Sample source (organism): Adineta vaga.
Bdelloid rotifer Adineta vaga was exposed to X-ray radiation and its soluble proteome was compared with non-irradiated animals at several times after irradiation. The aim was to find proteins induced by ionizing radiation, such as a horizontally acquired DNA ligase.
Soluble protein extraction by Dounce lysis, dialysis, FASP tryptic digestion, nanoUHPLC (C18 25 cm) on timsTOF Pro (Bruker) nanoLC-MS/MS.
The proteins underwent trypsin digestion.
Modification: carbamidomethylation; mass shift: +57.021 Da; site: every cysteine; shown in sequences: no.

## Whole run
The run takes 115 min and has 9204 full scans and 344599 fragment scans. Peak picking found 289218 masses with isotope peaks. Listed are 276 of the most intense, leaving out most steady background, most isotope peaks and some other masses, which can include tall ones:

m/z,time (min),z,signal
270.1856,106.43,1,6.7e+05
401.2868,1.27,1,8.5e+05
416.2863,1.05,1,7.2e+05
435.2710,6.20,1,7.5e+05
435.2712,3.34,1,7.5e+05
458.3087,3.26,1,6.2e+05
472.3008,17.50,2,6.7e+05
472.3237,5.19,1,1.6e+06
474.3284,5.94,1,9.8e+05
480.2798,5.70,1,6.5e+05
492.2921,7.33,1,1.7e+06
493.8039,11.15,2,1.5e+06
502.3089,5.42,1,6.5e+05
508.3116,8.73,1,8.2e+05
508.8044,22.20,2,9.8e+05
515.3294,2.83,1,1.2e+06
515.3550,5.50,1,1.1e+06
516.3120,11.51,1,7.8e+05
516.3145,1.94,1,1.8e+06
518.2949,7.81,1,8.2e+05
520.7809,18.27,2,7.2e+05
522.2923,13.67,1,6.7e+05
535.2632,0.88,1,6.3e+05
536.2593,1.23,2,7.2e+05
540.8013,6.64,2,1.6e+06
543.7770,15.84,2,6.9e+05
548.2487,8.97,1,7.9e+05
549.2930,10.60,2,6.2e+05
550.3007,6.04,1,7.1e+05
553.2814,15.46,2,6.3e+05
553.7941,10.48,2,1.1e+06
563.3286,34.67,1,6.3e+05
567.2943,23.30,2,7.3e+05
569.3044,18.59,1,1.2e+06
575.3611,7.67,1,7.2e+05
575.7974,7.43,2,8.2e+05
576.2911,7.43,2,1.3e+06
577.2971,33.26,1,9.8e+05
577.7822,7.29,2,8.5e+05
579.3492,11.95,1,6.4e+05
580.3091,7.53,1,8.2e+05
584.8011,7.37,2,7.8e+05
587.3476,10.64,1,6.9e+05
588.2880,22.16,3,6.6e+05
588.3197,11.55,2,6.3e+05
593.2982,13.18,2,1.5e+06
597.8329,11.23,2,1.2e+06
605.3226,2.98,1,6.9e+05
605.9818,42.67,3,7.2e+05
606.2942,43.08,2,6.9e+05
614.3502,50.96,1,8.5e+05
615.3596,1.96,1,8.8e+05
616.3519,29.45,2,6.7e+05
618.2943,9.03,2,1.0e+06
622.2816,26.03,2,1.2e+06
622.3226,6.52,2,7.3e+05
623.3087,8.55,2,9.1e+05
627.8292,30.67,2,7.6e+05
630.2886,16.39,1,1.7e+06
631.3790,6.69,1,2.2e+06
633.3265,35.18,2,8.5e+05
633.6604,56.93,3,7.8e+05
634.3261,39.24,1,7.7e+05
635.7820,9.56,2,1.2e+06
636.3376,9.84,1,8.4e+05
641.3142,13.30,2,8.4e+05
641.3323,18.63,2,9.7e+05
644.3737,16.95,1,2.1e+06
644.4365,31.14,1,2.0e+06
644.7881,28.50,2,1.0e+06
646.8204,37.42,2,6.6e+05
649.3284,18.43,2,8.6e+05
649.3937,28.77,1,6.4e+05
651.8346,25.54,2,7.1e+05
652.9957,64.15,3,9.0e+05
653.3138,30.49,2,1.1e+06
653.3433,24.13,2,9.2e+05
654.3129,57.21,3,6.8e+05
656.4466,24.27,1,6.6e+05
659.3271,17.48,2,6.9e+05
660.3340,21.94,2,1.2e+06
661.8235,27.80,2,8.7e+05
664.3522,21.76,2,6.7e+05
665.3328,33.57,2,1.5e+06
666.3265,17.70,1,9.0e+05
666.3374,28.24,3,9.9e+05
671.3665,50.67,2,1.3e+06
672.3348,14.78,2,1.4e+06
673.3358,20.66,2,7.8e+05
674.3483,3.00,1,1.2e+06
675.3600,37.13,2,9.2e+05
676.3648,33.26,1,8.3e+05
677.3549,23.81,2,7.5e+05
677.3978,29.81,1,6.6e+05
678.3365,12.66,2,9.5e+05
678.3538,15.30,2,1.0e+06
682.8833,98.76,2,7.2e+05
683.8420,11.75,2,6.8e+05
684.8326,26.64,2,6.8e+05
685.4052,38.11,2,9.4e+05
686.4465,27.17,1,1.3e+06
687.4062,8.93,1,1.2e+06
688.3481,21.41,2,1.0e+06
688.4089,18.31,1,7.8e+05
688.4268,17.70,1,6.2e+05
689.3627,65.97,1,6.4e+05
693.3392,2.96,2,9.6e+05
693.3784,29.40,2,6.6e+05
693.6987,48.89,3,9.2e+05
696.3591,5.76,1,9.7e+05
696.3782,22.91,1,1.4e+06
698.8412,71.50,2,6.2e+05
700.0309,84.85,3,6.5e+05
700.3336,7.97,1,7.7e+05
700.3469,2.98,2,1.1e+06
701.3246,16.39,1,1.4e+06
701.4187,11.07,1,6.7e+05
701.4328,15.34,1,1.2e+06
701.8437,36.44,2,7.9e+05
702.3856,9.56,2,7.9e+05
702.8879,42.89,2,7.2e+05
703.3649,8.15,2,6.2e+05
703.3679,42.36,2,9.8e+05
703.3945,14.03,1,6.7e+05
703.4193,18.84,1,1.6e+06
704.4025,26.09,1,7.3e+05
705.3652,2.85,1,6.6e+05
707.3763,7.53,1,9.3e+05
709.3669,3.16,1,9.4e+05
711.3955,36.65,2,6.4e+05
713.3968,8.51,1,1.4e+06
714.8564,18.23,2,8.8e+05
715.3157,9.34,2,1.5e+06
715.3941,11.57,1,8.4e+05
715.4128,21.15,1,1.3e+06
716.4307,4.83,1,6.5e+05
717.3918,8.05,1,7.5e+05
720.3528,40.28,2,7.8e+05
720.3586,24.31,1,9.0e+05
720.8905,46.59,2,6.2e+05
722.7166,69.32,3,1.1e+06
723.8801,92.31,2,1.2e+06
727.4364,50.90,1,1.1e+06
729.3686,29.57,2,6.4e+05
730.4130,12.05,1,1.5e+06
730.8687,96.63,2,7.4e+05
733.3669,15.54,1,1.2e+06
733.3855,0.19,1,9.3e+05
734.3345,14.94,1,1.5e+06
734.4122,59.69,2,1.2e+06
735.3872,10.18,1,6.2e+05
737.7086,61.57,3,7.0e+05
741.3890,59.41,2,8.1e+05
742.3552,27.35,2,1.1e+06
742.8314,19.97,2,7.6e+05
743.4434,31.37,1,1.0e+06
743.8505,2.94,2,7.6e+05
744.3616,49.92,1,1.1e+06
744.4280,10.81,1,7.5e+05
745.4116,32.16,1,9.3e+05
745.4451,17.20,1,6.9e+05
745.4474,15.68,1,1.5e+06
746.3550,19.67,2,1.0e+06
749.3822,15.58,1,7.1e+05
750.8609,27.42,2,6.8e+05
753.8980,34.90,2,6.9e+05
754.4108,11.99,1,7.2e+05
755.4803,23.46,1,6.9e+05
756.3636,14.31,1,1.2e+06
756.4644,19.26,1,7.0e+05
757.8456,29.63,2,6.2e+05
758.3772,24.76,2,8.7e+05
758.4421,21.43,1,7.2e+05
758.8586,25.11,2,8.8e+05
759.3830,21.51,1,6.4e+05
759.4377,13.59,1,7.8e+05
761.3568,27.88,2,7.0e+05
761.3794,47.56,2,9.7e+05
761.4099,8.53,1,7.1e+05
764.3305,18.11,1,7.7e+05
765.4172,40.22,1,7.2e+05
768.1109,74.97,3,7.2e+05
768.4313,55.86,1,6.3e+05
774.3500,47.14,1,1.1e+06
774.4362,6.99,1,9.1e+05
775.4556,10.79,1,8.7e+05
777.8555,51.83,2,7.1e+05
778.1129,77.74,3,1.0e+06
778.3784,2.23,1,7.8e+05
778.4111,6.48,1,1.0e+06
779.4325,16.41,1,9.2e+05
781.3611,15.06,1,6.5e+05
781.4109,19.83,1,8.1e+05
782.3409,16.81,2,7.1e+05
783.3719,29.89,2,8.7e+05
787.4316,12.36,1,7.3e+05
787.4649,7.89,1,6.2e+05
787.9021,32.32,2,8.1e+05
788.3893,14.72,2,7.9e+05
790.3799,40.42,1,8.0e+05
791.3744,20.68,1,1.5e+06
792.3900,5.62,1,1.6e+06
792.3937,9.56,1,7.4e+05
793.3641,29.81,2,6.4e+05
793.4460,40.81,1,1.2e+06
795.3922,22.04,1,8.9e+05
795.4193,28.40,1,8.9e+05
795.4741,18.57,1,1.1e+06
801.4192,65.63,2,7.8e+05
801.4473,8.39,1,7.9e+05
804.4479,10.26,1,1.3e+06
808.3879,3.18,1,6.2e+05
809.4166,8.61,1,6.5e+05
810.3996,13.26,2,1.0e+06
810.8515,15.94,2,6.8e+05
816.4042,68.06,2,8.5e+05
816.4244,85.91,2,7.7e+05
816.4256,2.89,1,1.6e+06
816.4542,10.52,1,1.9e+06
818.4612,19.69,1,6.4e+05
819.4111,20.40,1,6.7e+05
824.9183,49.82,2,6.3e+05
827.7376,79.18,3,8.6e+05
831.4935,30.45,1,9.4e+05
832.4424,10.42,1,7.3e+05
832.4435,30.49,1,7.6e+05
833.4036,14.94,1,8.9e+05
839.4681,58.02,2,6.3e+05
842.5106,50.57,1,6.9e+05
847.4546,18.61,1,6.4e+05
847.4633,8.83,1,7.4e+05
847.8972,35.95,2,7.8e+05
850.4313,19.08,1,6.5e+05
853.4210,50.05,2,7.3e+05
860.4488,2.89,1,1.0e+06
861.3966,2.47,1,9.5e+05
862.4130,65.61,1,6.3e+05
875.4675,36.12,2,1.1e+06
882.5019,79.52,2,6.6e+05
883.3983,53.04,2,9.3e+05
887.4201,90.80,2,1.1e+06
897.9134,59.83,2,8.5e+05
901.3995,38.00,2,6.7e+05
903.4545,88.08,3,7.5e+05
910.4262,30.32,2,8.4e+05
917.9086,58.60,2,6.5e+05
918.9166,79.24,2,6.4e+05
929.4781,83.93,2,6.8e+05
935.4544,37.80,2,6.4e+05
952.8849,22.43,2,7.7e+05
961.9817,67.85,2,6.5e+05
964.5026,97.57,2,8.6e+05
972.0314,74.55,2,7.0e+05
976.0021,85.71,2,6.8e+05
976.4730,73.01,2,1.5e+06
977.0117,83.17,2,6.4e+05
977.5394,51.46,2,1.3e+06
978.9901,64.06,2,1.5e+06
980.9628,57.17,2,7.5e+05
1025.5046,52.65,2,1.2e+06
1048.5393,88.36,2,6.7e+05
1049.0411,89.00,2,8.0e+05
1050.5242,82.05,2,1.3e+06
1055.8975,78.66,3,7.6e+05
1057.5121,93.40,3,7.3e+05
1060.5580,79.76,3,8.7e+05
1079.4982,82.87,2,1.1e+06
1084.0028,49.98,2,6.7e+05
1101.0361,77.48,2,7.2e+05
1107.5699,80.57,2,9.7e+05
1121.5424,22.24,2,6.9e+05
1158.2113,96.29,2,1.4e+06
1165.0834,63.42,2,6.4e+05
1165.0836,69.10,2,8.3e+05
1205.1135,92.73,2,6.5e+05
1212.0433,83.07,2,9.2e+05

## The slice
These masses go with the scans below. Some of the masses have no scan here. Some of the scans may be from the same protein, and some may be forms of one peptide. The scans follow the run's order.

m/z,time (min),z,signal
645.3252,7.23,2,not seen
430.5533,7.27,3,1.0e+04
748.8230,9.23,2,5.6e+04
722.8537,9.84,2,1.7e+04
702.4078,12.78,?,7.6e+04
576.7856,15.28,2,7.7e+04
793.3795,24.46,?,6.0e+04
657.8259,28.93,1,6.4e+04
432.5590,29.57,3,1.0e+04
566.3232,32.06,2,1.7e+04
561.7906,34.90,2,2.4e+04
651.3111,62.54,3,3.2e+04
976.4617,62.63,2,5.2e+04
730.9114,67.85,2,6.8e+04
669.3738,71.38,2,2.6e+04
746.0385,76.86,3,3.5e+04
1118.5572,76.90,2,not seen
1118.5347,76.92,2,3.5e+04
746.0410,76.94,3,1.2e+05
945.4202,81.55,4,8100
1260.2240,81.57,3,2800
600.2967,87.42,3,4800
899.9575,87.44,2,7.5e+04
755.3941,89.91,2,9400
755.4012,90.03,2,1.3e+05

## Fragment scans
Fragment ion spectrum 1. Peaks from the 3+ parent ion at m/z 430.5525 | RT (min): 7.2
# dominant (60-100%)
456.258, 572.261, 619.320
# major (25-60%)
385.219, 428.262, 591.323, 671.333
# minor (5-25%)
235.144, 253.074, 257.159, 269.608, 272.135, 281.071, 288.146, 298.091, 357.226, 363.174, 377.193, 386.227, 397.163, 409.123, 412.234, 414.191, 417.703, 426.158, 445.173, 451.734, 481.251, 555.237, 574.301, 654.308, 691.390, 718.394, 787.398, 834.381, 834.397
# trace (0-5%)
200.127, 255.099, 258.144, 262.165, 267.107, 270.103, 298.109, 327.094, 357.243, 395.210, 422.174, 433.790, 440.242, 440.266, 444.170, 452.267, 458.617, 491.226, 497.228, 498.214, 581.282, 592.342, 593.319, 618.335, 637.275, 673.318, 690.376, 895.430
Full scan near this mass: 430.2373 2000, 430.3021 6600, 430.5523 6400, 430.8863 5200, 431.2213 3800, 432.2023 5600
Putative IDs:
#1 RDLAYVCHQK (0.99)
Fragment matches: [(619.320, "b(5)"), (456.258, "b(4)"), (572.261, "y(4)"), (428.262, "a(4)"), (671.333, "y(5)"), (385.219, "b(3)"), (272.135, "b(2)"), (654.308, "y(5)-NH3"), (397.163, "int VCH"), (412.234, "y(3)"), (718.394, "b(6)"), (357.226, "a(3)"), (426.158, "int CHQ"), (555.237, "y(4)-NH3"), (834.397, "y(6)"), (417.703, "y(6) 2+"), (258.144, "y(2)-NH3"), (395.210, "y(3)-NH3")]

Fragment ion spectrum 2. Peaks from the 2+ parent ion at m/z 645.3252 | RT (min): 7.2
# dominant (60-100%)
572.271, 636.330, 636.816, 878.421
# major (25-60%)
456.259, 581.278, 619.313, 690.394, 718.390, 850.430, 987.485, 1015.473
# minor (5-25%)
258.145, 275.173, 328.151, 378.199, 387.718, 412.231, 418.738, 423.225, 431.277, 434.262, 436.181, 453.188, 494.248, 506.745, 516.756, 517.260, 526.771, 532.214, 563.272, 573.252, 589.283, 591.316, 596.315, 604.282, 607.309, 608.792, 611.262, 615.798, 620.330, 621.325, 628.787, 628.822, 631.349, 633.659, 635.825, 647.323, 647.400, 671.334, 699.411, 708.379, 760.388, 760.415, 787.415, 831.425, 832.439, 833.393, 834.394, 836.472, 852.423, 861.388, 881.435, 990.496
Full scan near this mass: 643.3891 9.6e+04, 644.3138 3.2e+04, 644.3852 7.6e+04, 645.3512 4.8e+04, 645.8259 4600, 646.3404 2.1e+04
The same neutral mass as scan 1, in a different charge state and at about the same time. Shared peaks include scan 1's b(4), b(5), b(6), y(3), y(4), y(5) and y(6).
Putative IDs:
#1 RDLAYVCHQK (0.99)
Fragment matches: [(572.271, "y(4)"), (636.816, "parent-NH3 2+"), (636.330, "parent-H2O 2+"), (878.421, "b(7)"), (619.313, "b(5)"), (718.390, "b(6)"), (1015.473, "b(8)"), (987.485, "a(8)"), (456.259, "b(4)"), (690.394, "a(6)"), (850.430, "a(7)"), (258.145, "y(2)-NH3"), (834.394, "y(6)"), (671.334, "y(5)"), (563.272, "b(9)-H2O 2+"), (275.173, "y(2)"), (861.388, "b(7)-NH3"), (412.231, "y(3)")]

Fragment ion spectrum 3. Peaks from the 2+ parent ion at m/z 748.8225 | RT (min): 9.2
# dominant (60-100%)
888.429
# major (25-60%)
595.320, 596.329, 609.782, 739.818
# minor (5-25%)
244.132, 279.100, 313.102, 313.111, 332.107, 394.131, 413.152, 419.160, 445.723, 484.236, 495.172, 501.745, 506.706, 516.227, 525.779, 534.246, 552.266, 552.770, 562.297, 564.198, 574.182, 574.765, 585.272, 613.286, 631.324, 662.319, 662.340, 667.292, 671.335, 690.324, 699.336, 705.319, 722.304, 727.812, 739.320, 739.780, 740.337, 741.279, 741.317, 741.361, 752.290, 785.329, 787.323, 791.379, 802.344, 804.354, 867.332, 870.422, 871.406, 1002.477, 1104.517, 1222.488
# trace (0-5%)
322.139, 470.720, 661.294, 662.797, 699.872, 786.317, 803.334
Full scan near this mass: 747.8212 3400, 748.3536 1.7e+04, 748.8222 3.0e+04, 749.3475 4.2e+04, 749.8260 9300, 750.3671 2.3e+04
Putative IDs:
#1 YDDTNPEKEEEK (0.99)
Fragment matches: [(888.429, "y(7)"), (609.782, "y(10) 2+"), (739.818, "parent-H2O 2+"), (1002.477, "y(8)"), (552.770, "y(9) 2+ isotope"), (495.172, "b(4)"), (870.422, "y(7)-H2O"), (552.266, "y(9) 2+"), (667.292, "y(11) 2+"), (662.340, "y(5)"), (534.246, "y(4)"), (791.379, "y(6)"), (516.227, "y(4)-H2O"), (871.406, "y(7)-NH3"), (501.745, "y(8) 2+"), (394.131, "b(3)"), (613.286, "int PEKEE"), (279.100, "b(2)")]

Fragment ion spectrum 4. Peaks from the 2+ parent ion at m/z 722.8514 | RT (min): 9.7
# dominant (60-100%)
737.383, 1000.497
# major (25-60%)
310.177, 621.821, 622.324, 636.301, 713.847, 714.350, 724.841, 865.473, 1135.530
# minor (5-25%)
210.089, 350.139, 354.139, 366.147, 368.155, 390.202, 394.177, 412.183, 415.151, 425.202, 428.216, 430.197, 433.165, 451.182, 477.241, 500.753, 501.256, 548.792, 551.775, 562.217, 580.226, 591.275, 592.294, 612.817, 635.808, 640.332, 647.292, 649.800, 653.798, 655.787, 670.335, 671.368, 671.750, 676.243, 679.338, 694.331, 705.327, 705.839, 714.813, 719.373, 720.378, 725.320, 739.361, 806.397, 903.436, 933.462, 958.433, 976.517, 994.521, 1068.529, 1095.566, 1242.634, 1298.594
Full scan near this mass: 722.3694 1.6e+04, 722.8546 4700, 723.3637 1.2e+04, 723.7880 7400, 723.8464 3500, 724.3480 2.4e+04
Putative IDs:
#1 SDFTEKP[Oxidation]AKDYK (0.45)
Fragment matches: [(737.383, "y(6)"), (865.473, "y(7)"), (714.350, "parent-NH3 2+"), (310.177, "y(2)"), (1135.530, "b(10)"), (713.847, "parent-H2O 2+"), (622.324, "y(10) 2+ isotope"), (621.821, "y(10) 2+"), (562.217, "b(5)-H2O"), (433.165, "b(4)-H2O"), (428.216, "int P[Oxidation]AKD"), (994.521, "y(8)"), (679.338, "y(11) 2+"), (612.817, "y(10)-H2O 2+"), (580.226, "b(5)"), (350.139, "b(3)"), (649.800, "b(11) 2+"), (425.202, "y(3)"), (670.335, "y(11)-H2O 2+"), (591.275, "int P[Oxidation]AKDY"), (976.517, "y(8)-H2O"), (1095.566, "y(9)"), (1298.594, "b(11)"), (1242.634, "y(10)"), (451.182, "b(4)"), (719.373, "y(6)-H2O")]

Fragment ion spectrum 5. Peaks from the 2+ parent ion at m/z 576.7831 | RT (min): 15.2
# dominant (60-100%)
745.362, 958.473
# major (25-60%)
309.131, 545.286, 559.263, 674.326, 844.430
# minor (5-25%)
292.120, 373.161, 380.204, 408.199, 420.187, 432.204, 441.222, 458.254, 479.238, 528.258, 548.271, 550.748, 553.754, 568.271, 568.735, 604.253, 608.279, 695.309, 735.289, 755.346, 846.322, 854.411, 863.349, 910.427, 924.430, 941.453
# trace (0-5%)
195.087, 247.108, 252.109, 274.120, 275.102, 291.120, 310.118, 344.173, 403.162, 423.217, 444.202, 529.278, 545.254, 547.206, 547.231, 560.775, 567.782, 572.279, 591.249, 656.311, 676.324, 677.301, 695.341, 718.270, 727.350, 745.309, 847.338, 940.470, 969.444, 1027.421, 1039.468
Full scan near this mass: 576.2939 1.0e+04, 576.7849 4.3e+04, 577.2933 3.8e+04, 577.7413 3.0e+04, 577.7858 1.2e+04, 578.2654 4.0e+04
Putative IDs:
#1 GHNVAESPWR (0.99)
Fragment matches: [(958.473, "y(8)"), (745.362, "y(6)"), (844.430, "y(7)"), (674.326, "y(5)"), (309.131, "b(3)"), (545.286, "y(4)"), (548.271, "y(9) 2+"), (408.199, "b(4)"), (458.254, "y(3)"), (568.271, "parent-NH3 2+"), (441.222, "y(3)-NH3"), (941.453, "y(8)-NH3"), (479.238, "b(5)"), (608.279, "b(6)"), (380.204, "a(4)"), (528.258, "y(4)-NH3"), (695.309, "b(7)"), (677.301, "b(7)-H2O"), (567.782, "parent-H2O 2+"), (291.120, "b(3)-H2O"), (656.311, "y(5)-H2O"), (344.173, "y(2)-NH3"), (195.087, "b(2)"), (591.249, "b(6)-NH3"), (940.470, "y(8)-H2O"), (727.350, "y(6)-H2O"), (252.109, "int HN")]
Apparently also in the isolation window: QYQMGDCPR, charge 2, m/z 577.74; its peaks: b(3) 420.187, y(3) 432.204, y(4) 547.231, y(5) 604.253, y(6) 735.289, y(7) 863.349

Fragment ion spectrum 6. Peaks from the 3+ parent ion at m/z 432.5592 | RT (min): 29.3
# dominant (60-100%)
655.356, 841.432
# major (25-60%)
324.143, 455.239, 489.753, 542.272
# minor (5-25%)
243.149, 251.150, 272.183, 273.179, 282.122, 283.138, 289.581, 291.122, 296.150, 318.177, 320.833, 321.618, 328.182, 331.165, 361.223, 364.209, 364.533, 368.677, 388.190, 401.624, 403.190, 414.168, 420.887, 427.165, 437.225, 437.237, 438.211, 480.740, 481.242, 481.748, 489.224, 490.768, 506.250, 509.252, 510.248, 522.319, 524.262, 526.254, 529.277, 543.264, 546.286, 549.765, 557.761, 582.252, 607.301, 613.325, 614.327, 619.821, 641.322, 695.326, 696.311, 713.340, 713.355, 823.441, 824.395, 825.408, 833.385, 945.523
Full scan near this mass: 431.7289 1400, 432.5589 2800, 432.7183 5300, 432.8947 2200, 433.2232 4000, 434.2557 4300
Putative IDs:
#1 GFIHWVSHANK (0.65)
Fragment matches: [(655.356, "y(6)"), (841.432, "y(7)"), (455.239, "b(4)"), (489.753, "y(8) 2+"), (318.177, "b(3)"), (613.325, "a(5)"), (641.322, "b(5)"), (509.252, "b(9)-H2O 2+"), (510.248, "int HWVS"), (481.242, "y(8)-NH3 2+"), (437.225, "b(4)-H2O"), (546.286, "y(9) 2+"), (619.821, "y(10) 2+"), (364.533, "y(9) 3+"), (480.740, "y(8)-H2O 2+"), (824.395, "y(7)-NH3"), (328.182, "y(6) 2+")]

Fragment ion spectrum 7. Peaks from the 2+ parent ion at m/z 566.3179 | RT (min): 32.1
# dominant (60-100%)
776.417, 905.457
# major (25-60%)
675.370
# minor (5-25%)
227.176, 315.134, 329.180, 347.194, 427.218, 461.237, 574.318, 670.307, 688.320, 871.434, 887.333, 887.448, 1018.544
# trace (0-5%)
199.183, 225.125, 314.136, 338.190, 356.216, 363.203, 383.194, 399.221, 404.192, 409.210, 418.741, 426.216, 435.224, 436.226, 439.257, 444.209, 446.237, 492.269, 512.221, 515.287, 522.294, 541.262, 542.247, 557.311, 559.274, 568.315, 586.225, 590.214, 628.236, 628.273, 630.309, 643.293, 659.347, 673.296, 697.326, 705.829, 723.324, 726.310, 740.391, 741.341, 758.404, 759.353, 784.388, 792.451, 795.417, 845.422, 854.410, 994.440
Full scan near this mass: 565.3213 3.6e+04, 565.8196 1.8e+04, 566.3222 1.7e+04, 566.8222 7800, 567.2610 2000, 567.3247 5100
Putative IDs:
#1 LLETTINEAK (0.99)
Fragment matches: [(905.457, "y(8)"), (776.417, "y(7)"), (675.370, "y(6)"), (461.237, "y(4)"), (1018.544, "y(9)"), (887.448, "y(8)-H2O"), (574.318, "y(5)"), (315.134, "int NEA"), (227.176, "b(2)"), (329.180, "y(3)-H2O"), (347.194, "y(3)"), (557.311, "parent-H2O 2+"), (444.209, "y(4)-NH3"), (758.404, "y(7)-H2O"), (356.216, "b(3)"), (199.183, "a(2)"), (338.190, "y(6) 2+"), (439.257, "b(4)-H2O")]

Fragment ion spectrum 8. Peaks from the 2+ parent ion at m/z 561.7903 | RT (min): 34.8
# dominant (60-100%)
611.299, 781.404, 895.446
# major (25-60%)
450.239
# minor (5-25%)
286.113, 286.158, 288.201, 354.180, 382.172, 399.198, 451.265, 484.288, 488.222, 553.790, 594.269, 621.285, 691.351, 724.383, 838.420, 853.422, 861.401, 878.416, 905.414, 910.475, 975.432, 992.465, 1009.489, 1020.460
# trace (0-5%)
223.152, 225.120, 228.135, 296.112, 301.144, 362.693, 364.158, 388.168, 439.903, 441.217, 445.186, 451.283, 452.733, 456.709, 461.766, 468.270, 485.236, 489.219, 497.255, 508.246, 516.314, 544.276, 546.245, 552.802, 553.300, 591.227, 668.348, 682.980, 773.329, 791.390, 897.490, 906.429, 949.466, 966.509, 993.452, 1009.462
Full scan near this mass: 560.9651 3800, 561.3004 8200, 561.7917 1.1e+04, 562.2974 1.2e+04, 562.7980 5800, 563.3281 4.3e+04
Putative IDs:
#1 LNNGICYLR (0.50)
#2 INNGICYLR (0.50)
Fragment matches under the best match: [(611.299, "y(4)"), (781.404, "y(6)"), (895.446, "y(7)"), (724.383, "y(5)"), (1009.489, "y(8)"), (451.265, "y(3)"), (992.465, "y(8)-NH3"), (878.416, "y(7)-NH3"), (382.172, "b(4)-NH3"), (286.113, "int NNG"), (399.198, "b(4)"), (594.269, "y(4)-NH3"), (288.201, "y(2)"), (354.180, "y(5)-NH3 2+"), (445.186, "int NGIC"), (228.135, "b(2)"), (362.693, "y(5) 2+")]

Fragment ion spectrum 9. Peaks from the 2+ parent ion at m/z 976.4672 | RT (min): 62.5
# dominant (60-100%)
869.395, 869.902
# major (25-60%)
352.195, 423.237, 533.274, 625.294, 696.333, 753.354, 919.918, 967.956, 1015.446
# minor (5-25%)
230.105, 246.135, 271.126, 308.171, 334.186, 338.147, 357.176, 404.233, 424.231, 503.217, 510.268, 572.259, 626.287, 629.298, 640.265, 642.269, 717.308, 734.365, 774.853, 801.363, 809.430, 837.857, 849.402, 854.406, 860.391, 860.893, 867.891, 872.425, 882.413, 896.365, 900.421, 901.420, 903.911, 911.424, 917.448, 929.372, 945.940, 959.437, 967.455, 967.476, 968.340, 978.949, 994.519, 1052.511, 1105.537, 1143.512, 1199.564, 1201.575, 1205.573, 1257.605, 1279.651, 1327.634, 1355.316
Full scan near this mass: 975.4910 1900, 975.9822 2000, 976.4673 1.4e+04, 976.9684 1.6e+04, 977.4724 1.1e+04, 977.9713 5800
Putative IDs:
#1 ITHASDQFDQLYEWAK (0.99)
Fragment matches: [(869.902, "y(14) 2+ isotope"), (869.395, "y(14) 2+"), (625.294, "b(6)"), (533.274, "y(4)"), (967.956, "parent-NH3 2+"), (753.354, "b(7)"), (696.333, "y(5)"), (919.918, "y(15) 2+"), (1015.446, "b(9)"), (423.237, "b(4)"), (352.195, "b(3)"), (1052.511, "y(8)"), (967.455, "parent-H2O 2+"), (510.268, "b(5)"), (404.233, "y(3)"), (860.893, "y(14)-NH3 2+"), (867.891, "b(14) 2+"), (1327.634, "y(10)"), (809.430, "y(6)"), (1143.512, "b(10)"), (572.259, "b(10) 2+"), (860.391, "y(14)-H2O 2+"), (1199.564, "y(9)"), (357.176, "int DQL"), (774.853, "b(13) 2+"), (911.424, "y(15)-NH3 2+"), (882.413, "b(8)-H2O"), (334.186, "b(3)-H2O"), (872.425, "a(8)"), (900.421, "b(8)")]

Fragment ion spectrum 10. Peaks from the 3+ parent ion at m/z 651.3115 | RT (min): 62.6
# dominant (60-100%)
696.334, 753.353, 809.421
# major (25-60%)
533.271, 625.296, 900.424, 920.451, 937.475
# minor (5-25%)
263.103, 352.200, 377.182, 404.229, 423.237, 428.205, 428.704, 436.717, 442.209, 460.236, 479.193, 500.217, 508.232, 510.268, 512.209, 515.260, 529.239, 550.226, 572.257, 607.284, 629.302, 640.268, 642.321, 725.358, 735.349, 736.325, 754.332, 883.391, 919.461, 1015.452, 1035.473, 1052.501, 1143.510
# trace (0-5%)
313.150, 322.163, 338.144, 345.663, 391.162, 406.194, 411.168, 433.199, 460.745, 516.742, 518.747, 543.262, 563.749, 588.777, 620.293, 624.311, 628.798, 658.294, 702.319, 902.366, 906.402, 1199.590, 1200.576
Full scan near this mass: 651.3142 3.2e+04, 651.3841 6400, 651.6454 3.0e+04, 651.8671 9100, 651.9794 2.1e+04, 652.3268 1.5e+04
The same neutral mass as scan 9, at another charge and at about the same time. The peaks in common include scan 9's b(10), b(10) 2+, y(3), y(4), y(5), y(6), y(8) and y(9).
Putative IDs:
#1 ITHASDQFDQLYEWAK (0.99)
Fragment matches: [(696.334, "y(5)"), (753.353, "b(7)"), (809.421, "y(6)"), (625.296, "b(6)"), (533.271, "y(4)"), (920.451, "y(7)-NH3"), (937.475, "y(7)"), (900.424, "b(8)"), (404.229, "y(3)"), (1015.452, "b(9)"), (1052.501, "y(8)"), (508.232, "b(9) 2+"), (1143.510, "b(10)"), (725.358, "a(7)"), (510.268, "b(5)"), (515.260, "y(4)-H2O"), (423.237, "b(4)"), (735.349, "b(7)-H2O"), (572.257, "b(10) 2+"), (479.193, "int YEW"), (607.284, "b(6)-H2O"), (1035.473, "y(8)-NH3"), (352.200, "b(3)"), (460.236, "y(7)-H2O 2+"), (377.182, "b(7) 2+"), (883.391, "b(8)-NH3"), (919.461, "y(7)-H2O"), (263.103, "int FD"), (442.209, "b(8)-NH3 2+"), (736.325, "b(7)-NH3"), (629.302, "b(11) 2+ isotope"), (628.798, "b(11) 2+"), (391.162, "int DQF"), (563.749, "b(10)-NH3 2+"), (313.150, "b(6) 2+"), (620.293, "b(11)-NH3 2+"), (1199.590, "y(9)")]

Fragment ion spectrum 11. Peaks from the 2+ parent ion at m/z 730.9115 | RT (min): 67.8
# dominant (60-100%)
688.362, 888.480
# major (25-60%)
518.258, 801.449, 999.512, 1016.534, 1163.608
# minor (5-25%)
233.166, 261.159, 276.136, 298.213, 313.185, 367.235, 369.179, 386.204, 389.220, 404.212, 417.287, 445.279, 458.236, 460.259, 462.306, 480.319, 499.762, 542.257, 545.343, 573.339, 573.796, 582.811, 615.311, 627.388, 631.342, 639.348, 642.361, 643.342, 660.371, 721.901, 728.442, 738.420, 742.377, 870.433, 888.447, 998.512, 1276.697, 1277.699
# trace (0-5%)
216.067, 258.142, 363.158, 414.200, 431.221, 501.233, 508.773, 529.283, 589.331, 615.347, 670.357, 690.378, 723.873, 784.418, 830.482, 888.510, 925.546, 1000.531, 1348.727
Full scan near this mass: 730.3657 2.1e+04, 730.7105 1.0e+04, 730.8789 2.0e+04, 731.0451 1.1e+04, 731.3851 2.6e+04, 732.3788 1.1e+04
Putative IDs:
#1 IALFQSIGLNEQK (0.99)
Fragment matches: [(688.362, "y(6)"), (888.480, "y(8)"), (1016.534, "y(9)"), (801.449, "y(7)"), (1163.608, "y(10)"), (518.258, "y(4)"), (999.512, "y(9)-NH3"), (298.213, "b(3)"), (417.287, "a(4)"), (276.136, "int FQ"), (631.342, "y(5)"), (660.371, "b(6)"), (573.339, "b(5)"), (404.212, "y(3)"), (445.279, "b(4)"), (642.361, "b(6)-H2O"), (1277.699, "y(11) isotope"), (233.166, "int LF-CO"), (721.901, "parent-H2O 2+"), (573.796, "y(10)-NH3 2+"), (460.259, "int ALFQ"), (389.220, "int LFQ"), (1276.697, "y(11)"), (643.342, "b(6)-NH3"), (261.159, "int LF"), (545.343, "a(5)"), (499.762, "y(9)-H2O 2+"), (386.204, "y(3)-H2O"), (501.233, "y(4)-NH3"), (830.482, "b(8)"), (670.357, "y(6)-H2O"), (784.418, "y(7)-NH3"), (925.546, "b(9)-H2O"), (258.142, "y(2)-NH3"), (508.773, "y(9) 2+"), (414.200, "int GLNE")]

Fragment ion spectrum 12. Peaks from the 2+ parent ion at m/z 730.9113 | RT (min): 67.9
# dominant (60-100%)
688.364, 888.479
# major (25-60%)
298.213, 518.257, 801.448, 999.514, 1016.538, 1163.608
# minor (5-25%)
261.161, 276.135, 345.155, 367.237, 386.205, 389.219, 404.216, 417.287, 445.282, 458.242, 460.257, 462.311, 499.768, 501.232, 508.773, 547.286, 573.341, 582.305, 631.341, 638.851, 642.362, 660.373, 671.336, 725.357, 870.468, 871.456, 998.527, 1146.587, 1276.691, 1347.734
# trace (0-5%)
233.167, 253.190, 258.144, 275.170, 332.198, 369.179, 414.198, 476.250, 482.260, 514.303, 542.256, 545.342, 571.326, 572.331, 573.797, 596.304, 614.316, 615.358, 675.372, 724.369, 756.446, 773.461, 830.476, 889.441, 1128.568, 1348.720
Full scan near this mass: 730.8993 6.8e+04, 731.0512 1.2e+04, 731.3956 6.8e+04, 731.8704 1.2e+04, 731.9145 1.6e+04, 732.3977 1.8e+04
The same precursor as scan 11 and at about the same time. Shared peaks include that scan's y(5), y(6), y(7), y(8), y(9), y(9) 2+, y(10) and y(11).
Putative IDs:
#1 IALFQSIGLNEQK (0.99)
Fragment matches: [(888.479, "y(8)"), (688.364, "y(6)"), (1016.538, "y(9)"), (801.448, "y(7)"), (1163.608, "y(10)"), (518.257, "y(4)"), (298.213, "b(3)"), (999.514, "y(9)-NH3"), (631.341, "y(5)"), (460.257, "int ALFQ"), (417.287, "a(4)"), (1276.691, "y(11)"), (998.527, "y(9)-H2O"), (573.341, "b(5)"), (276.135, "int FQ"), (642.362, "b(6)-H2O"), (445.282, "b(4)"), (671.336, "y(6)-NH3"), (660.373, "b(6)"), (638.851, "y(11) 2+"), (499.768, "y(9)-H2O 2+"), (582.305, "y(10) 2+"), (508.773, "y(9) 2+"), (386.205, "y(3)-H2O"), (261.161, "int LF"), (870.468, "y(8)-H2O"), (871.456, "y(8)-NH3"), (501.232, "y(4)-NH3"), (1146.587, "y(10)-NH3"), (389.219, "int LFQ"), (404.216, "y(3)"), (1347.734, "y(12)"), (545.342, "a(5)"), (414.198, "int GLNE"), (830.476, "b(8)"), (332.198, "int ALF"), (275.170, "y(2)"), (476.250, "int LFQS"), (614.316, "y(5)-NH3"), (573.797, "y(10)-NH3 2+"), (773.461, "b(7)"), (258.144, "y(2)-NH3"), (233.167, "int LF-CO")]

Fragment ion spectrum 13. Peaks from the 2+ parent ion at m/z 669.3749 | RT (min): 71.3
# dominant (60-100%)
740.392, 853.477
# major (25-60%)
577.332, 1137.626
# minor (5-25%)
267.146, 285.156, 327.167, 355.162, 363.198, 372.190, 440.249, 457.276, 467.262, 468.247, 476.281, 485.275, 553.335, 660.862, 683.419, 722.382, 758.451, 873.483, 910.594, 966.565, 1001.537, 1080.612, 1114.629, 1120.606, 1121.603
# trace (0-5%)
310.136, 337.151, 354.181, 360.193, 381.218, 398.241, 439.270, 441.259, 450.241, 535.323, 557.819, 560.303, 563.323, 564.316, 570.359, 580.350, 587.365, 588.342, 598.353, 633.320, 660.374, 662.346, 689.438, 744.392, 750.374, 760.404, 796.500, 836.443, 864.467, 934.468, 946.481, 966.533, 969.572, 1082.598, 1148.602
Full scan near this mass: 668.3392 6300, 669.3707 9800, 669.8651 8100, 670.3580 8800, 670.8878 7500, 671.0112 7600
Putative IDs:
#1 SIGNLLYTLSTR (0.99)
Fragment matches: [(740.392, "y(6)"), (853.477, "y(7)"), (577.332, "y(5)"), (1137.626, "y(10)"), (485.275, "b(5)"), (966.565, "y(8)"), (468.247, "b(5)-NH3"), (476.281, "y(4)"), (457.276, "a(5)"), (1080.612, "y(9)"), (660.862, "parent-NH3 2+"), (1121.603, "y(10)-NH3 isotope"), (355.162, "b(4)-NH3"), (467.262, "b(5)-H2O"), (285.156, "int IGN"), (1120.606, "y(10)-NH3"), (722.382, "y(6)-H2O"), (372.190, "b(4)"), (363.198, "y(3)"), (398.241, "int IGNL"), (598.353, "b(6)"), (570.359, "a(6)"), (580.350, "b(6)-H2O"), (660.374, "parent-H2O 2+"), (354.181, "b(4)-H2O"), (560.303, "y(5)-NH3"), (836.443, "y(7)-NH3"), (744.392, "b(7)-NH3")]

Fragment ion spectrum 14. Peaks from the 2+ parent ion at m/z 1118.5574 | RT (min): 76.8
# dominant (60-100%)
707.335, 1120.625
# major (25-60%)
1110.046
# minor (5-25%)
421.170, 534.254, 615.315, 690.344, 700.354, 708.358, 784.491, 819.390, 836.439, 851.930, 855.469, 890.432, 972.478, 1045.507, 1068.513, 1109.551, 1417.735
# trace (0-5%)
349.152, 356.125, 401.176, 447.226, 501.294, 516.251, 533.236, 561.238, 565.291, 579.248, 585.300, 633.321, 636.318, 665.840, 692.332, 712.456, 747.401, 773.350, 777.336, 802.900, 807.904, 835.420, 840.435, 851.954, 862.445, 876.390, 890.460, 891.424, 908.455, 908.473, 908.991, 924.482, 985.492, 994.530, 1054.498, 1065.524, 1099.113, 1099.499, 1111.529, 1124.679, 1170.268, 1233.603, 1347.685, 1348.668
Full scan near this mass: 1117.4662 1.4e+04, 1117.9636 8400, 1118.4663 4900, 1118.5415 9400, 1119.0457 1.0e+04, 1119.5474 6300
Putative IDs:
#1 SFADLVGEALNFHKPGENYK (0.99)
Fragment matches: [(707.335, "y(6)"), (1110.046, "parent-NH3 2+"), (534.254, "b(5)"), (1109.551, "parent-H2O 2+"), (890.432, "b(9)"), (972.478, "y(8)"), (421.170, "b(4)"), (690.344, "b(7)"), (819.390, "b(8)"), (1045.507, "b(19) 2+"), (851.930, "y(15) 2+"), (615.315, "b(6)-H2O"), (1417.735, "y(12)"), (700.354, "y(12)-H2O 2+"), (1233.603, "y(10)"), (516.251, "b(5)-H2O"), (447.226, "int FADL"), (633.321, "b(6)"), (908.473, "y(16) 2+"), (985.492, "b(10)-H2O"), (692.332, "b(13)-H2O 2+"), (835.420, "y(7)")]

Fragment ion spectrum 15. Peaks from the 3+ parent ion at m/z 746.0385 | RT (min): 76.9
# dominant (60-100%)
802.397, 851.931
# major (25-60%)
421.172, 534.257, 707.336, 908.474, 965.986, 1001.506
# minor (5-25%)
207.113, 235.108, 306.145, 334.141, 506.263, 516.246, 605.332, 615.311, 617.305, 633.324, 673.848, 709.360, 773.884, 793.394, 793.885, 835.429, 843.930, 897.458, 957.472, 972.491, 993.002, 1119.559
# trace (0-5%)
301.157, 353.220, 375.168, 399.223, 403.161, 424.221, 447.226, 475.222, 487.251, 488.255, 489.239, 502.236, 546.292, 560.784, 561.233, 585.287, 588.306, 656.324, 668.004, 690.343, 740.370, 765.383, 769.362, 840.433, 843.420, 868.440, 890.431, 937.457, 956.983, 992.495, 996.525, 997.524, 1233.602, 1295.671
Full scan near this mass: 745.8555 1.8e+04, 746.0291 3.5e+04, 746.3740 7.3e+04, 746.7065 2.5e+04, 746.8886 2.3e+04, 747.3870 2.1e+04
Same neutral mass as scan 14, at another charge and at about the same time. The peaks in common include that scan's b(7), b(9), y(6), y(7), y(8), y(10), y(15) 2+ and y(16) 2+.
Putative IDs:
#1 SFADLVGEALNFHKPGENYK (0.99)
Fragment matches: [(802.397, "y(14) 2+"), (851.931, "y(15) 2+"), (1001.506, "y(18) 2+"), (707.336, "y(6)"), (965.986, "y(17) 2+"), (421.172, "b(4)"), (534.257, "b(5)"), (908.474, "y(16) 2+"), (709.360, "y(12) 2+"), (506.263, "a(5)"), (835.429, "y(7)"), (633.324, "b(6)"), (773.884, "y(13) 2+"), (516.246, "b(5)-H2O"), (235.108, "b(2)"), (207.113, "a(2)"), (972.491, "y(8)"), (615.311, "b(6)-H2O"), (306.145, "b(3)"), (993.002, "y(18)-H2O 2+ isotope"), (673.848, "y(11) 2+"), (793.885, "y(14)-NH3 2+"), (617.305, "y(10) 2+"), (605.332, "a(6)"), (1119.559, "y(9)"), (793.394, "y(14)-H2O 2+"), (957.472, "y(17)-NH3 2+"), (334.141, "int FAD"), (740.370, "parent-NH3 3+"), (403.161, "b(4)-H2O"), (447.226, "int FADL"), (424.221, "y(3)"), (992.495, "y(18)-H2O 2+"), (956.983, "y(17)-H2O 2+"), (1233.602, "y(10)"), (690.343, "b(7)"), (843.420, "y(15)-NH3 2+"), (668.004, "y(18) 3+"), (399.223, "int ADLV"), (561.233, "int PGENY"), (890.431, "b(9)")]

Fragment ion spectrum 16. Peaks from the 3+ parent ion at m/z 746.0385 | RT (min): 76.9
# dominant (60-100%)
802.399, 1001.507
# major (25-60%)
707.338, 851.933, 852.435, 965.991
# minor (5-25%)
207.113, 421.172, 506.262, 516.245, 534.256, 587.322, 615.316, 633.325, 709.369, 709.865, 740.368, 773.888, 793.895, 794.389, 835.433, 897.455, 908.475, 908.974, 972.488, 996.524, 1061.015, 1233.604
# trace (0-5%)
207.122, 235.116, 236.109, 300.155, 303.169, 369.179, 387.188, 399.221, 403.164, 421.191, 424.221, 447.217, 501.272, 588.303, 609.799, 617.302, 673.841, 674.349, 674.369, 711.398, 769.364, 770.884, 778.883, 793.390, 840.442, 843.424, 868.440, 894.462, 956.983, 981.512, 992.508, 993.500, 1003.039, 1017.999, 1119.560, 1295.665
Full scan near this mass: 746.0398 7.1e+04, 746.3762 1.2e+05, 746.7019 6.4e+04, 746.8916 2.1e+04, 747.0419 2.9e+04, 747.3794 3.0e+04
Same precursor as scan 15 and at about the same time. Recurring here: that scan's y(10) 2+, y(12) 2+, y(13) 2+, y(14) 2+, y(15) 2+, y(16) 2+, y(17) 2+ and y(18) 2+.
Putative IDs:
#1 SFADLVGEALNFHKPGENYK (0.99)
Fragment matches: [(802.399, "y(14) 2+"), (1001.507, "y(18) 2+"), (852.435, "y(15) 2+ isotope"), (851.933, "y(15) 2+"), (965.991, "y(17) 2+"), (707.338, "y(6)"), (421.172, "b(4)"), (908.974, "y(16) 2+ isotope"), (534.256, "b(5)"), (908.475, "y(16) 2+"), (633.325, "b(6)"), (506.262, "a(5)"), (207.113, "a(2)"), (709.865, "y(12) 2+ isotope"), (1233.604, "y(10)"), (835.433, "y(7)"), (516.245, "b(5)-H2O"), (709.369, "y(12) 2+"), (773.888, "y(13) 2+"), (615.316, "b(6)-H2O"), (740.368, "parent-NH3 3+"), (793.895, "y(14)-H2O 2+ isotope"), (972.488, "y(8)"), (1119.560, "y(9)"), (793.390, "y(14)-H2O 2+"), (843.424, "y(15)-NH3 2+"), (424.221, "y(3)"), (617.302, "y(10) 2+"), (992.508, "y(18)-H2O 2+"), (956.983, "y(17)-H2O 2+"), (300.155, "int ADL"), (403.164, "b(4)-H2O")]

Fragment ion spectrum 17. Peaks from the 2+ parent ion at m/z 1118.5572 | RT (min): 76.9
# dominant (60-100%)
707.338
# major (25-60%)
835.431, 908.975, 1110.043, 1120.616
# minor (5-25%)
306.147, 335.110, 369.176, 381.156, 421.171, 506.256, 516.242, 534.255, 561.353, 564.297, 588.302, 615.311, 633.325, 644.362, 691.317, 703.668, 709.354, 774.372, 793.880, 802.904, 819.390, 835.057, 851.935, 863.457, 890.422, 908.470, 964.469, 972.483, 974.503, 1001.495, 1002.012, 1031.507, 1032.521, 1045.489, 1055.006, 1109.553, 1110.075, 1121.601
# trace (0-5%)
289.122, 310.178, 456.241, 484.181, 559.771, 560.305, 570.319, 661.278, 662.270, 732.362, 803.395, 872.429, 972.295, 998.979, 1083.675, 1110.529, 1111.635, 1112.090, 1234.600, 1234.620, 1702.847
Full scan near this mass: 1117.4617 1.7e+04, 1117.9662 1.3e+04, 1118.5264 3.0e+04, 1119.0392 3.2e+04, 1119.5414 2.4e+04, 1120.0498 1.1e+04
The same precursor as scan 14 and at about the same time. Shared peaks include scan 14's b(8), b(9), b(19) 2+, y(6), y(7), y(8), y(15) 2+ and y(16) 2+.
Putative IDs:
#1 SFADLVGEALNFHKPGENYK (0.99)
Fragment matches: [(707.338, "y(6)"), (1110.043, "parent-NH3 2+"), (835.431, "y(7)"), (908.975, "y(16) 2+ isotope"), (534.255, "b(5)"), (633.325, "b(6)"), (421.171, "b(4)"), (793.880, "y(14)-NH3 2+"), (1109.553, "parent-H2O 2+"), (908.470, "y(16) 2+"), (506.256, "a(5)"), (1001.495, "y(18) 2+"), (306.147, "b(3)"), (615.311, "b(6)-H2O"), (709.354, "y(12) 2+"), (972.483, "y(8)"), (819.390, "b(8)"), (851.935, "y(15) 2+"), (516.242, "b(5)-H2O"), (1045.489, "b(19) 2+"), (890.422, "b(9)"), (310.178, "y(2)"), (872.429, "b(9)-H2O"), (1702.847, "y(15)")]

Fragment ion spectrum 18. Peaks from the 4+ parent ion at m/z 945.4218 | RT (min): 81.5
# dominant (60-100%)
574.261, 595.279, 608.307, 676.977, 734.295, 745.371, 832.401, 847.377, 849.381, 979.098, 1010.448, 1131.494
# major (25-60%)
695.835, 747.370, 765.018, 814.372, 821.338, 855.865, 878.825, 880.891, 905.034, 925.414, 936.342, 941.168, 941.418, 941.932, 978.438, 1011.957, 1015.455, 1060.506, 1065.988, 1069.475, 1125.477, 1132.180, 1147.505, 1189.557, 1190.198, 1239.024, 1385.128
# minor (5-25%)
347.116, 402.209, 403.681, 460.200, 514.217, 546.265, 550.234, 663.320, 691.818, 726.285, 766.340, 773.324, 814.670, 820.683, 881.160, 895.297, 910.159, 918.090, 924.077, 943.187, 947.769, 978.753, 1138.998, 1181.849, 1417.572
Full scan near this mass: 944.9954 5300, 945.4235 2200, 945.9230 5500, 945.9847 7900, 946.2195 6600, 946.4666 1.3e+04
Putative IDs:
#1 SGDKWCIYPTYDYTHCLNDSIEN[Deamidated]ISHSLCTK (0.85)
Fragment matches: [(574.261, "b(5)"), (608.307, "y(5)"), (832.401, "y(7)"), (1010.448, "b(8)"), (847.377, "b(7)"), (676.977, "y(17) 3+"), (595.279, "y(10) 2+"), (745.371, "y(6)"), (734.295, "b(6)"), (765.018, "y(19) 3+"), (1385.128, "y(23) 2+"), (1060.506, "y(9)"), (941.418, "parent-NH3 4+ isotope"), (941.168, "parent-NH3 4+"), (814.372, "y(7)-H2O"), (1239.024, "b(20) 2+"), (1189.557, "y(10)"), (1417.572, "b(23) 2+"), (546.265, "a(5)"), (460.200, "int WCI")]

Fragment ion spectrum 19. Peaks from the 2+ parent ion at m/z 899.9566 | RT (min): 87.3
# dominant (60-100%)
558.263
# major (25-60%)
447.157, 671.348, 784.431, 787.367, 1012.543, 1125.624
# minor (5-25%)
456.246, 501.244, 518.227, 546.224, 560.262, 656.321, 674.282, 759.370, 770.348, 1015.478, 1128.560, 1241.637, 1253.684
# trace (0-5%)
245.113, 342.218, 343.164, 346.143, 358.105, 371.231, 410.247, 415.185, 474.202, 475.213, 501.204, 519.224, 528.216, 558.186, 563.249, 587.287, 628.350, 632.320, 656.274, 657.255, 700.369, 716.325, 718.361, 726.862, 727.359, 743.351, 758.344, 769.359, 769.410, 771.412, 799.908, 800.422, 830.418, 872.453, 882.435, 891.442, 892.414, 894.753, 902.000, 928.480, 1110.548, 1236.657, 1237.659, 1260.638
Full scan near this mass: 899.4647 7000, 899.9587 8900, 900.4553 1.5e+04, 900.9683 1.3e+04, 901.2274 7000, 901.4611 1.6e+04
Putative IDs:
#1 AEMDVQLLDLLGPNDR (0.99)
Fragment matches: [(558.263, "y(5)"), (671.348, "y(6)"), (1012.543, "y(9)"), (787.367, "b(7)"), (784.431, "y(7)"), (1125.624, "y(10)"), (447.157, "b(4)"), (546.224, "b(5)"), (501.244, "y(4)"), (1253.684, "y(11)"), (518.227, "a(5)"), (674.282, "b(6)"), (1128.560, "b(10)"), (1015.478, "b(9)"), (759.370, "a(7)"), (456.246, "int DVQL"), (1241.637, "b(11)"), (882.435, "b(8)-H2O"), (891.442, "parent-NH3 2+"), (528.216, "b(5)-H2O"), (799.908, "y(14) 2+"), (657.255, "b(6)-NH3"), (474.202, "int MDVQ"), (346.143, "int MDV"), (1110.548, "b(10)-H2O"), (656.274, "b(6)-H2O"), (769.359, "b(7)-H2O"), (343.164, "int DVQ"), (1236.657, "y(11)-NH3")]

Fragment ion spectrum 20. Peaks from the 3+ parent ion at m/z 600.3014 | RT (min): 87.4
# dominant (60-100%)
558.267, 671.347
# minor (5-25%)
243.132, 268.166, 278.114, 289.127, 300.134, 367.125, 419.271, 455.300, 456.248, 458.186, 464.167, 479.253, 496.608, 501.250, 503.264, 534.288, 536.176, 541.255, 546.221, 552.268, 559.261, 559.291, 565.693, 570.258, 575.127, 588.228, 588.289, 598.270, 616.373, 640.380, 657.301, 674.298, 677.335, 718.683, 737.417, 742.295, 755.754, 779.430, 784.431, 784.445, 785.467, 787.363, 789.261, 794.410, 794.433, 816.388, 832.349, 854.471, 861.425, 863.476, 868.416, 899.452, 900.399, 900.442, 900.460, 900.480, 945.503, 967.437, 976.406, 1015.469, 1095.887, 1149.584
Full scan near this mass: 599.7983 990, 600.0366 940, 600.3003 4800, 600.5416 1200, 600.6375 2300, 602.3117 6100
The same neutral mass as scan 19, in a different charge state and at about the same time. The peaks in common include that scan's b(5), b(7), b(9), y(4), y(5), y(6) and y(7).
Putative IDs:
#1 AEMDVQLLDLLGPNDR (0.90)
Fragment matches: [(671.347, "y(6)"), (558.267, "y(5)"), (787.363, "b(7)"), (784.431, "y(7)"), (501.250, "y(4)"), (1015.469, "b(9)"), (546.221, "b(5)"), (268.166, "int LGP"), (899.452, "y(8)"), (900.442, "b(8)")]

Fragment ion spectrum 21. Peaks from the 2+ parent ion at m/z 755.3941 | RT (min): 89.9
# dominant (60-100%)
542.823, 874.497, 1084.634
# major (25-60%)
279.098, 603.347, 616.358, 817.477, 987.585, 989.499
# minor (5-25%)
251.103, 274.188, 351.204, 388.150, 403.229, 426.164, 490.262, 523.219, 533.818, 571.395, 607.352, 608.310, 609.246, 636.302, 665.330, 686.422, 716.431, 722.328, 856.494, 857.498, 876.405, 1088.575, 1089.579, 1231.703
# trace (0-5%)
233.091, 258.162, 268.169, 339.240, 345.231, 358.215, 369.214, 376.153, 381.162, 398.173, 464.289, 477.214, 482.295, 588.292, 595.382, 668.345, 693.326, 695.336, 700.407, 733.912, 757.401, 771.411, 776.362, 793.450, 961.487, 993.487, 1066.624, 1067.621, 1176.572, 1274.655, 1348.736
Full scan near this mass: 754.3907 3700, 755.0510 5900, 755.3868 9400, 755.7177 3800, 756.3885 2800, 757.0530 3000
Putative IDs:
#1 [Formyl]-YSFPIGTLLSEVR (0.65)
#2 YS[Formyl]FPIGTLLSEVR (0.20)
Fragment matches under the best match: [(874.497, "y(8)"), (542.823, "y(10) 2+"), (1084.634, "y(10)"), (616.358, "y(11) 2+"), (987.585, "y(9)"), (603.347, "y(5)"), (817.477, "y(7)"), (279.098, "b(2)"), (490.262, "y(4)"), (716.431, "y(6)"), (523.219, "b(4)"), (426.164, "b(3)"), (533.818, "y(10)-H2O 2+"), (636.302, "b(5)"), (608.310, "a(5)"), (607.352, "y(11)-H2O 2+"), (857.498, "y(8)-H2O isotope"), (856.494, "y(8)-H2O"), (665.330, "a(6)"), (274.188, "y(2)"), (403.229, "y(3)"), (251.103, "a(2)"), (1231.703, "y(11)"), (595.382, "int PIGTLL"), (693.326, "b(6)"), (369.214, "int PIGT"), (482.295, "int PIGTL"), (1067.621, "y(10)-NH3"), (1066.624, "y(10)-H2O"), (776.362, "b(7)-H2O"), (398.173, "a(3)"), (358.215, "int FPI")]

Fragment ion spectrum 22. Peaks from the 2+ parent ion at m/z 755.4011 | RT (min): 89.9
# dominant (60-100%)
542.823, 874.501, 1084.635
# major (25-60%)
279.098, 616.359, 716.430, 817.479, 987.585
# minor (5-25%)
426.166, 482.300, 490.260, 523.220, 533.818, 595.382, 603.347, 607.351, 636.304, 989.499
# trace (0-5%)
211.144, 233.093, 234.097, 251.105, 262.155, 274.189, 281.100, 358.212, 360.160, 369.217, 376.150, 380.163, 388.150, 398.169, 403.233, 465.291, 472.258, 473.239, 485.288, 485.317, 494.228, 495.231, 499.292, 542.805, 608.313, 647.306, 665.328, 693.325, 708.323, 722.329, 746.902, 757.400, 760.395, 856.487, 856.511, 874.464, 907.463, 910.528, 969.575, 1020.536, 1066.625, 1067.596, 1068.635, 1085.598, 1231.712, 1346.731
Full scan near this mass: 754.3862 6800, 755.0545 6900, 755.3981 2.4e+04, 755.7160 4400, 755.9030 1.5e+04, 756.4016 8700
Putative IDs:
#1 YS[Formyl]FPIGTLLSEVR (0.60)
#2 [Formyl]-YSFPIGTLLSEVR (0.25)
Fragment matches under the best match: [(874.501, "y(8)"), (542.823, "y(10) 2+"), (1084.635, "y(10)"), (616.359, "y(11) 2+"), (987.585, "y(9)"), (716.430, "y(6)"), (817.479, "y(7)"), (279.098, "b(2)"), (603.347, "y(5)"), (490.260, "y(4)"), (523.220, "b(4)"), (426.166, "b(3)"), (533.818, "y(10)-H2O 2+"), (482.300, "int PIGTL"), (595.382, "int PIGTLL"), (636.304, "b(5)"), (607.351, "y(11)-H2O 2+"), (403.233, "y(3)"), (251.105, "a(2)"), (274.189, "y(2)"), (1066.625, "y(10)-H2O"), (1231.712, "y(11)"), (856.487, "y(8)-H2O"), (1346.731, "y(12)"), (608.313, "a(5)"), (473.239, "y(4)-NH3"), (693.325, "b(6)"), (969.575, "y(9)-H2O"), (485.288, "y(9)-H2O 2+"), (369.217, "int PIGT"), (358.212, "int FPI"), (398.169, "a(3)"), (1020.536, "b(9)"), (907.463, "b(8)"), (472.258, "y(4)-H2O"), (665.328, "a(6)"), (211.144, "int PI")]

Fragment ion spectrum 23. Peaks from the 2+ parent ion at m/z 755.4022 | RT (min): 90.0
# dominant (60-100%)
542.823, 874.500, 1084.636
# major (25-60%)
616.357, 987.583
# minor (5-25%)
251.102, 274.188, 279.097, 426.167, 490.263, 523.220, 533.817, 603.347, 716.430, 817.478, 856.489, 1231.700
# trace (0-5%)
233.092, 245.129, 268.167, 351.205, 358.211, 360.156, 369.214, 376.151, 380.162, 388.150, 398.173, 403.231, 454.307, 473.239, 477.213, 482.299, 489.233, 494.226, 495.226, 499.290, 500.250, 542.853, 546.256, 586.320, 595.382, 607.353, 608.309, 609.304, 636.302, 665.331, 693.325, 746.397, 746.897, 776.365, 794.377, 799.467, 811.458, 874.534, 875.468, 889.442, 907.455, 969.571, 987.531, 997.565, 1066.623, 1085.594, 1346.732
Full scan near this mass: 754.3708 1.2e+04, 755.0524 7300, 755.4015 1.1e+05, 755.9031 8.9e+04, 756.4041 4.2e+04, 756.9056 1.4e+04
Putative IDs:
#1 YS[Formyl]FPIGTLLSEVR (0.70)
#2 [Formyl]-YSFPIGTLLSEVR (0.20)
Fragment matches under the best match: [(874.500, "y(8)"), (542.823, "y(10) 2+"), (1084.636, "y(10)"), (616.357, "y(11) 2+"), (987.583, "y(9)"), (603.347, "y(5)"), (716.430, "y(6)"), (279.097, "b(2)"), (817.478, "y(7)"), (490.263, "y(4)"), (426.167, "b(3)"), (523.220, "b(4)"), (533.817, "y(10)-H2O 2+"), (251.102, "a(2)"), (856.489, "y(8)-H2O"), (274.188, "y(2)"), (1231.700, "y(11)"), (1066.623, "y(10)-H2O"), (607.353, "y(11)-H2O 2+"), (608.309, "a(5)"), (369.214, "int PIGT"), (636.302, "b(5)"), (595.382, "int PIGTLL"), (403.231, "y(3)"), (495.226, "a(4)"), (693.325, "b(6)"), (482.299, "int PIGTL"), (969.571, "y(9)-H2O"), (245.129, "int FP"), (794.377, "b(7)"), (889.442, "b(8)-H2O"), (358.211, "int FPI"), (776.365, "b(7)-H2O"), (473.239, "y(4)-NH3"), (1346.732, "y(12)"), (907.455, "b(8)"), (746.897, "parent-H2O 2+ isotope"), (398.173, "a(3)"), (268.167, "int PIG"), (746.397, "parent-H2O 2+"), (665.331, "a(6)"), (799.467, "y(7)-H2O"), (586.320, "y(5)-NH3"), (360.156, "int S[Formyl]FP")]

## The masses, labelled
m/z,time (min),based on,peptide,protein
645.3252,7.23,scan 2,RDLAYVCHQK,Probable glutamine--tRNA ligase (A0A813P8S0)
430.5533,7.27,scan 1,RDLAYVCHQK,Probable glutamine--tRNA ligase (A0A813P8S0)
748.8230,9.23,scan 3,YDDTNPEKEEEK,Probable glutamine--tRNA ligase (A0A813P8S0)
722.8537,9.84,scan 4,SDFTEKP[Oxidation]AKDYK (only a guess),"a variant or close relative of Probable glutamine--tRNA ligase (A0A813P8S0), if the peptide is right"
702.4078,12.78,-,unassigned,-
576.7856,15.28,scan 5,GHNVAESPWR,Probable glutamine--tRNA ligase (A0A813P8S0)
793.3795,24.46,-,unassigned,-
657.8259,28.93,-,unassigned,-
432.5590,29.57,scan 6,GFIHWVSHANK (uncertain),"a variant or close relative of Probable glutamine--tRNA ligase (A0A813P8S0), if the peptide is right"
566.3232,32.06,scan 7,LLETTINEAK,a variant or close relative of Probable glutamine--tRNA ligase (A0A813P8S0)
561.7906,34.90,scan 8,LNNGICYLR (I or L uncertain),Probable glutamine--tRNA ligase (A0A813P8S0)
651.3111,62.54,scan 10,ITHASDQFDQLYEWAK,Probable glutamine--tRNA ligase (A0A813P8S0)
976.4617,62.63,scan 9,ITHASDQFDQLYEWAK,Probable glutamine--tRNA ligase (A0A813P8S0)
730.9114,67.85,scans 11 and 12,IALFQSIGLNEQK,a variant or close relative of Probable glutamine--tRNA ligase (A0A813P8S0)
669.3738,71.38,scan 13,SIGNLLYTLSTR,Probable glutamine--tRNA ligase (A0A813P8S0)
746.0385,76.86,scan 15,SFADLVGEALNFHKPGENYK,a variant or close relative of Probable glutamine--tRNA ligase (A0A813P8S0)
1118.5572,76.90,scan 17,SFADLVGEALNFHKPGENYK,a variant or close relative of Probable glutamine--tRNA ligase (A0A813P8S0)
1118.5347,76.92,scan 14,SFADLVGEALNFHKPGENYK,a variant or close relative of Probable glutamine--tRNA ligase (A0A813P8S0)
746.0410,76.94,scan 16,SFADLVGEALNFHKPGENYK,a variant or close relative of Probable glutamine--tRNA ligase (A0A813P8S0)
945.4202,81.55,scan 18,SGDKWCIYPTYDYTHCLNDSIEN[Deamidated]ISHSLCTK,a variant or close relative of Probable glutamine--tRNA ligase (A0A813P8S0)
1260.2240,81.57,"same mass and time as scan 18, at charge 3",SGDKWCIYPTYDYTHCLNDSIEN[Deamidated]ISHSLCTK,a variant or close relative of Probable glutamine--tRNA ligase (A0A813P8S0)
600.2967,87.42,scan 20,AEMDVQLLDLLGPNDR,a variant or close relative of Probable glutamine--tRNA ligase (A0A813P8S0)
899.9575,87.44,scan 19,AEMDVQLLDLLGPNDR,a variant or close relative of Probable glutamine--tRNA ligase (A0A813P8S0)
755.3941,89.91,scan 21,[Formyl]-YSFPIGTLLSEVR (site uncertain),Probable glutamine--tRNA ligase (A0A813P8S0)
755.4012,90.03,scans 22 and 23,YS[Formyl]FPIGTLLSEVR (site uncertain),Probable glutamine--tRNA ligase (A0A813P8S0)

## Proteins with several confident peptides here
- Scans 1, 2, 3, 5, 7, 8, 9, 10, 11, 12, 13, 14, 15, 16, 17, 18, 19, 20, 21, 22 and 23: 12 peptides of Probable glutamine--tRNA ligase (EDS130_LOCUS2050, A0A813P8S0, Adineta ricciae) or of its close relatives. Scans 4 and 6 may belong here too.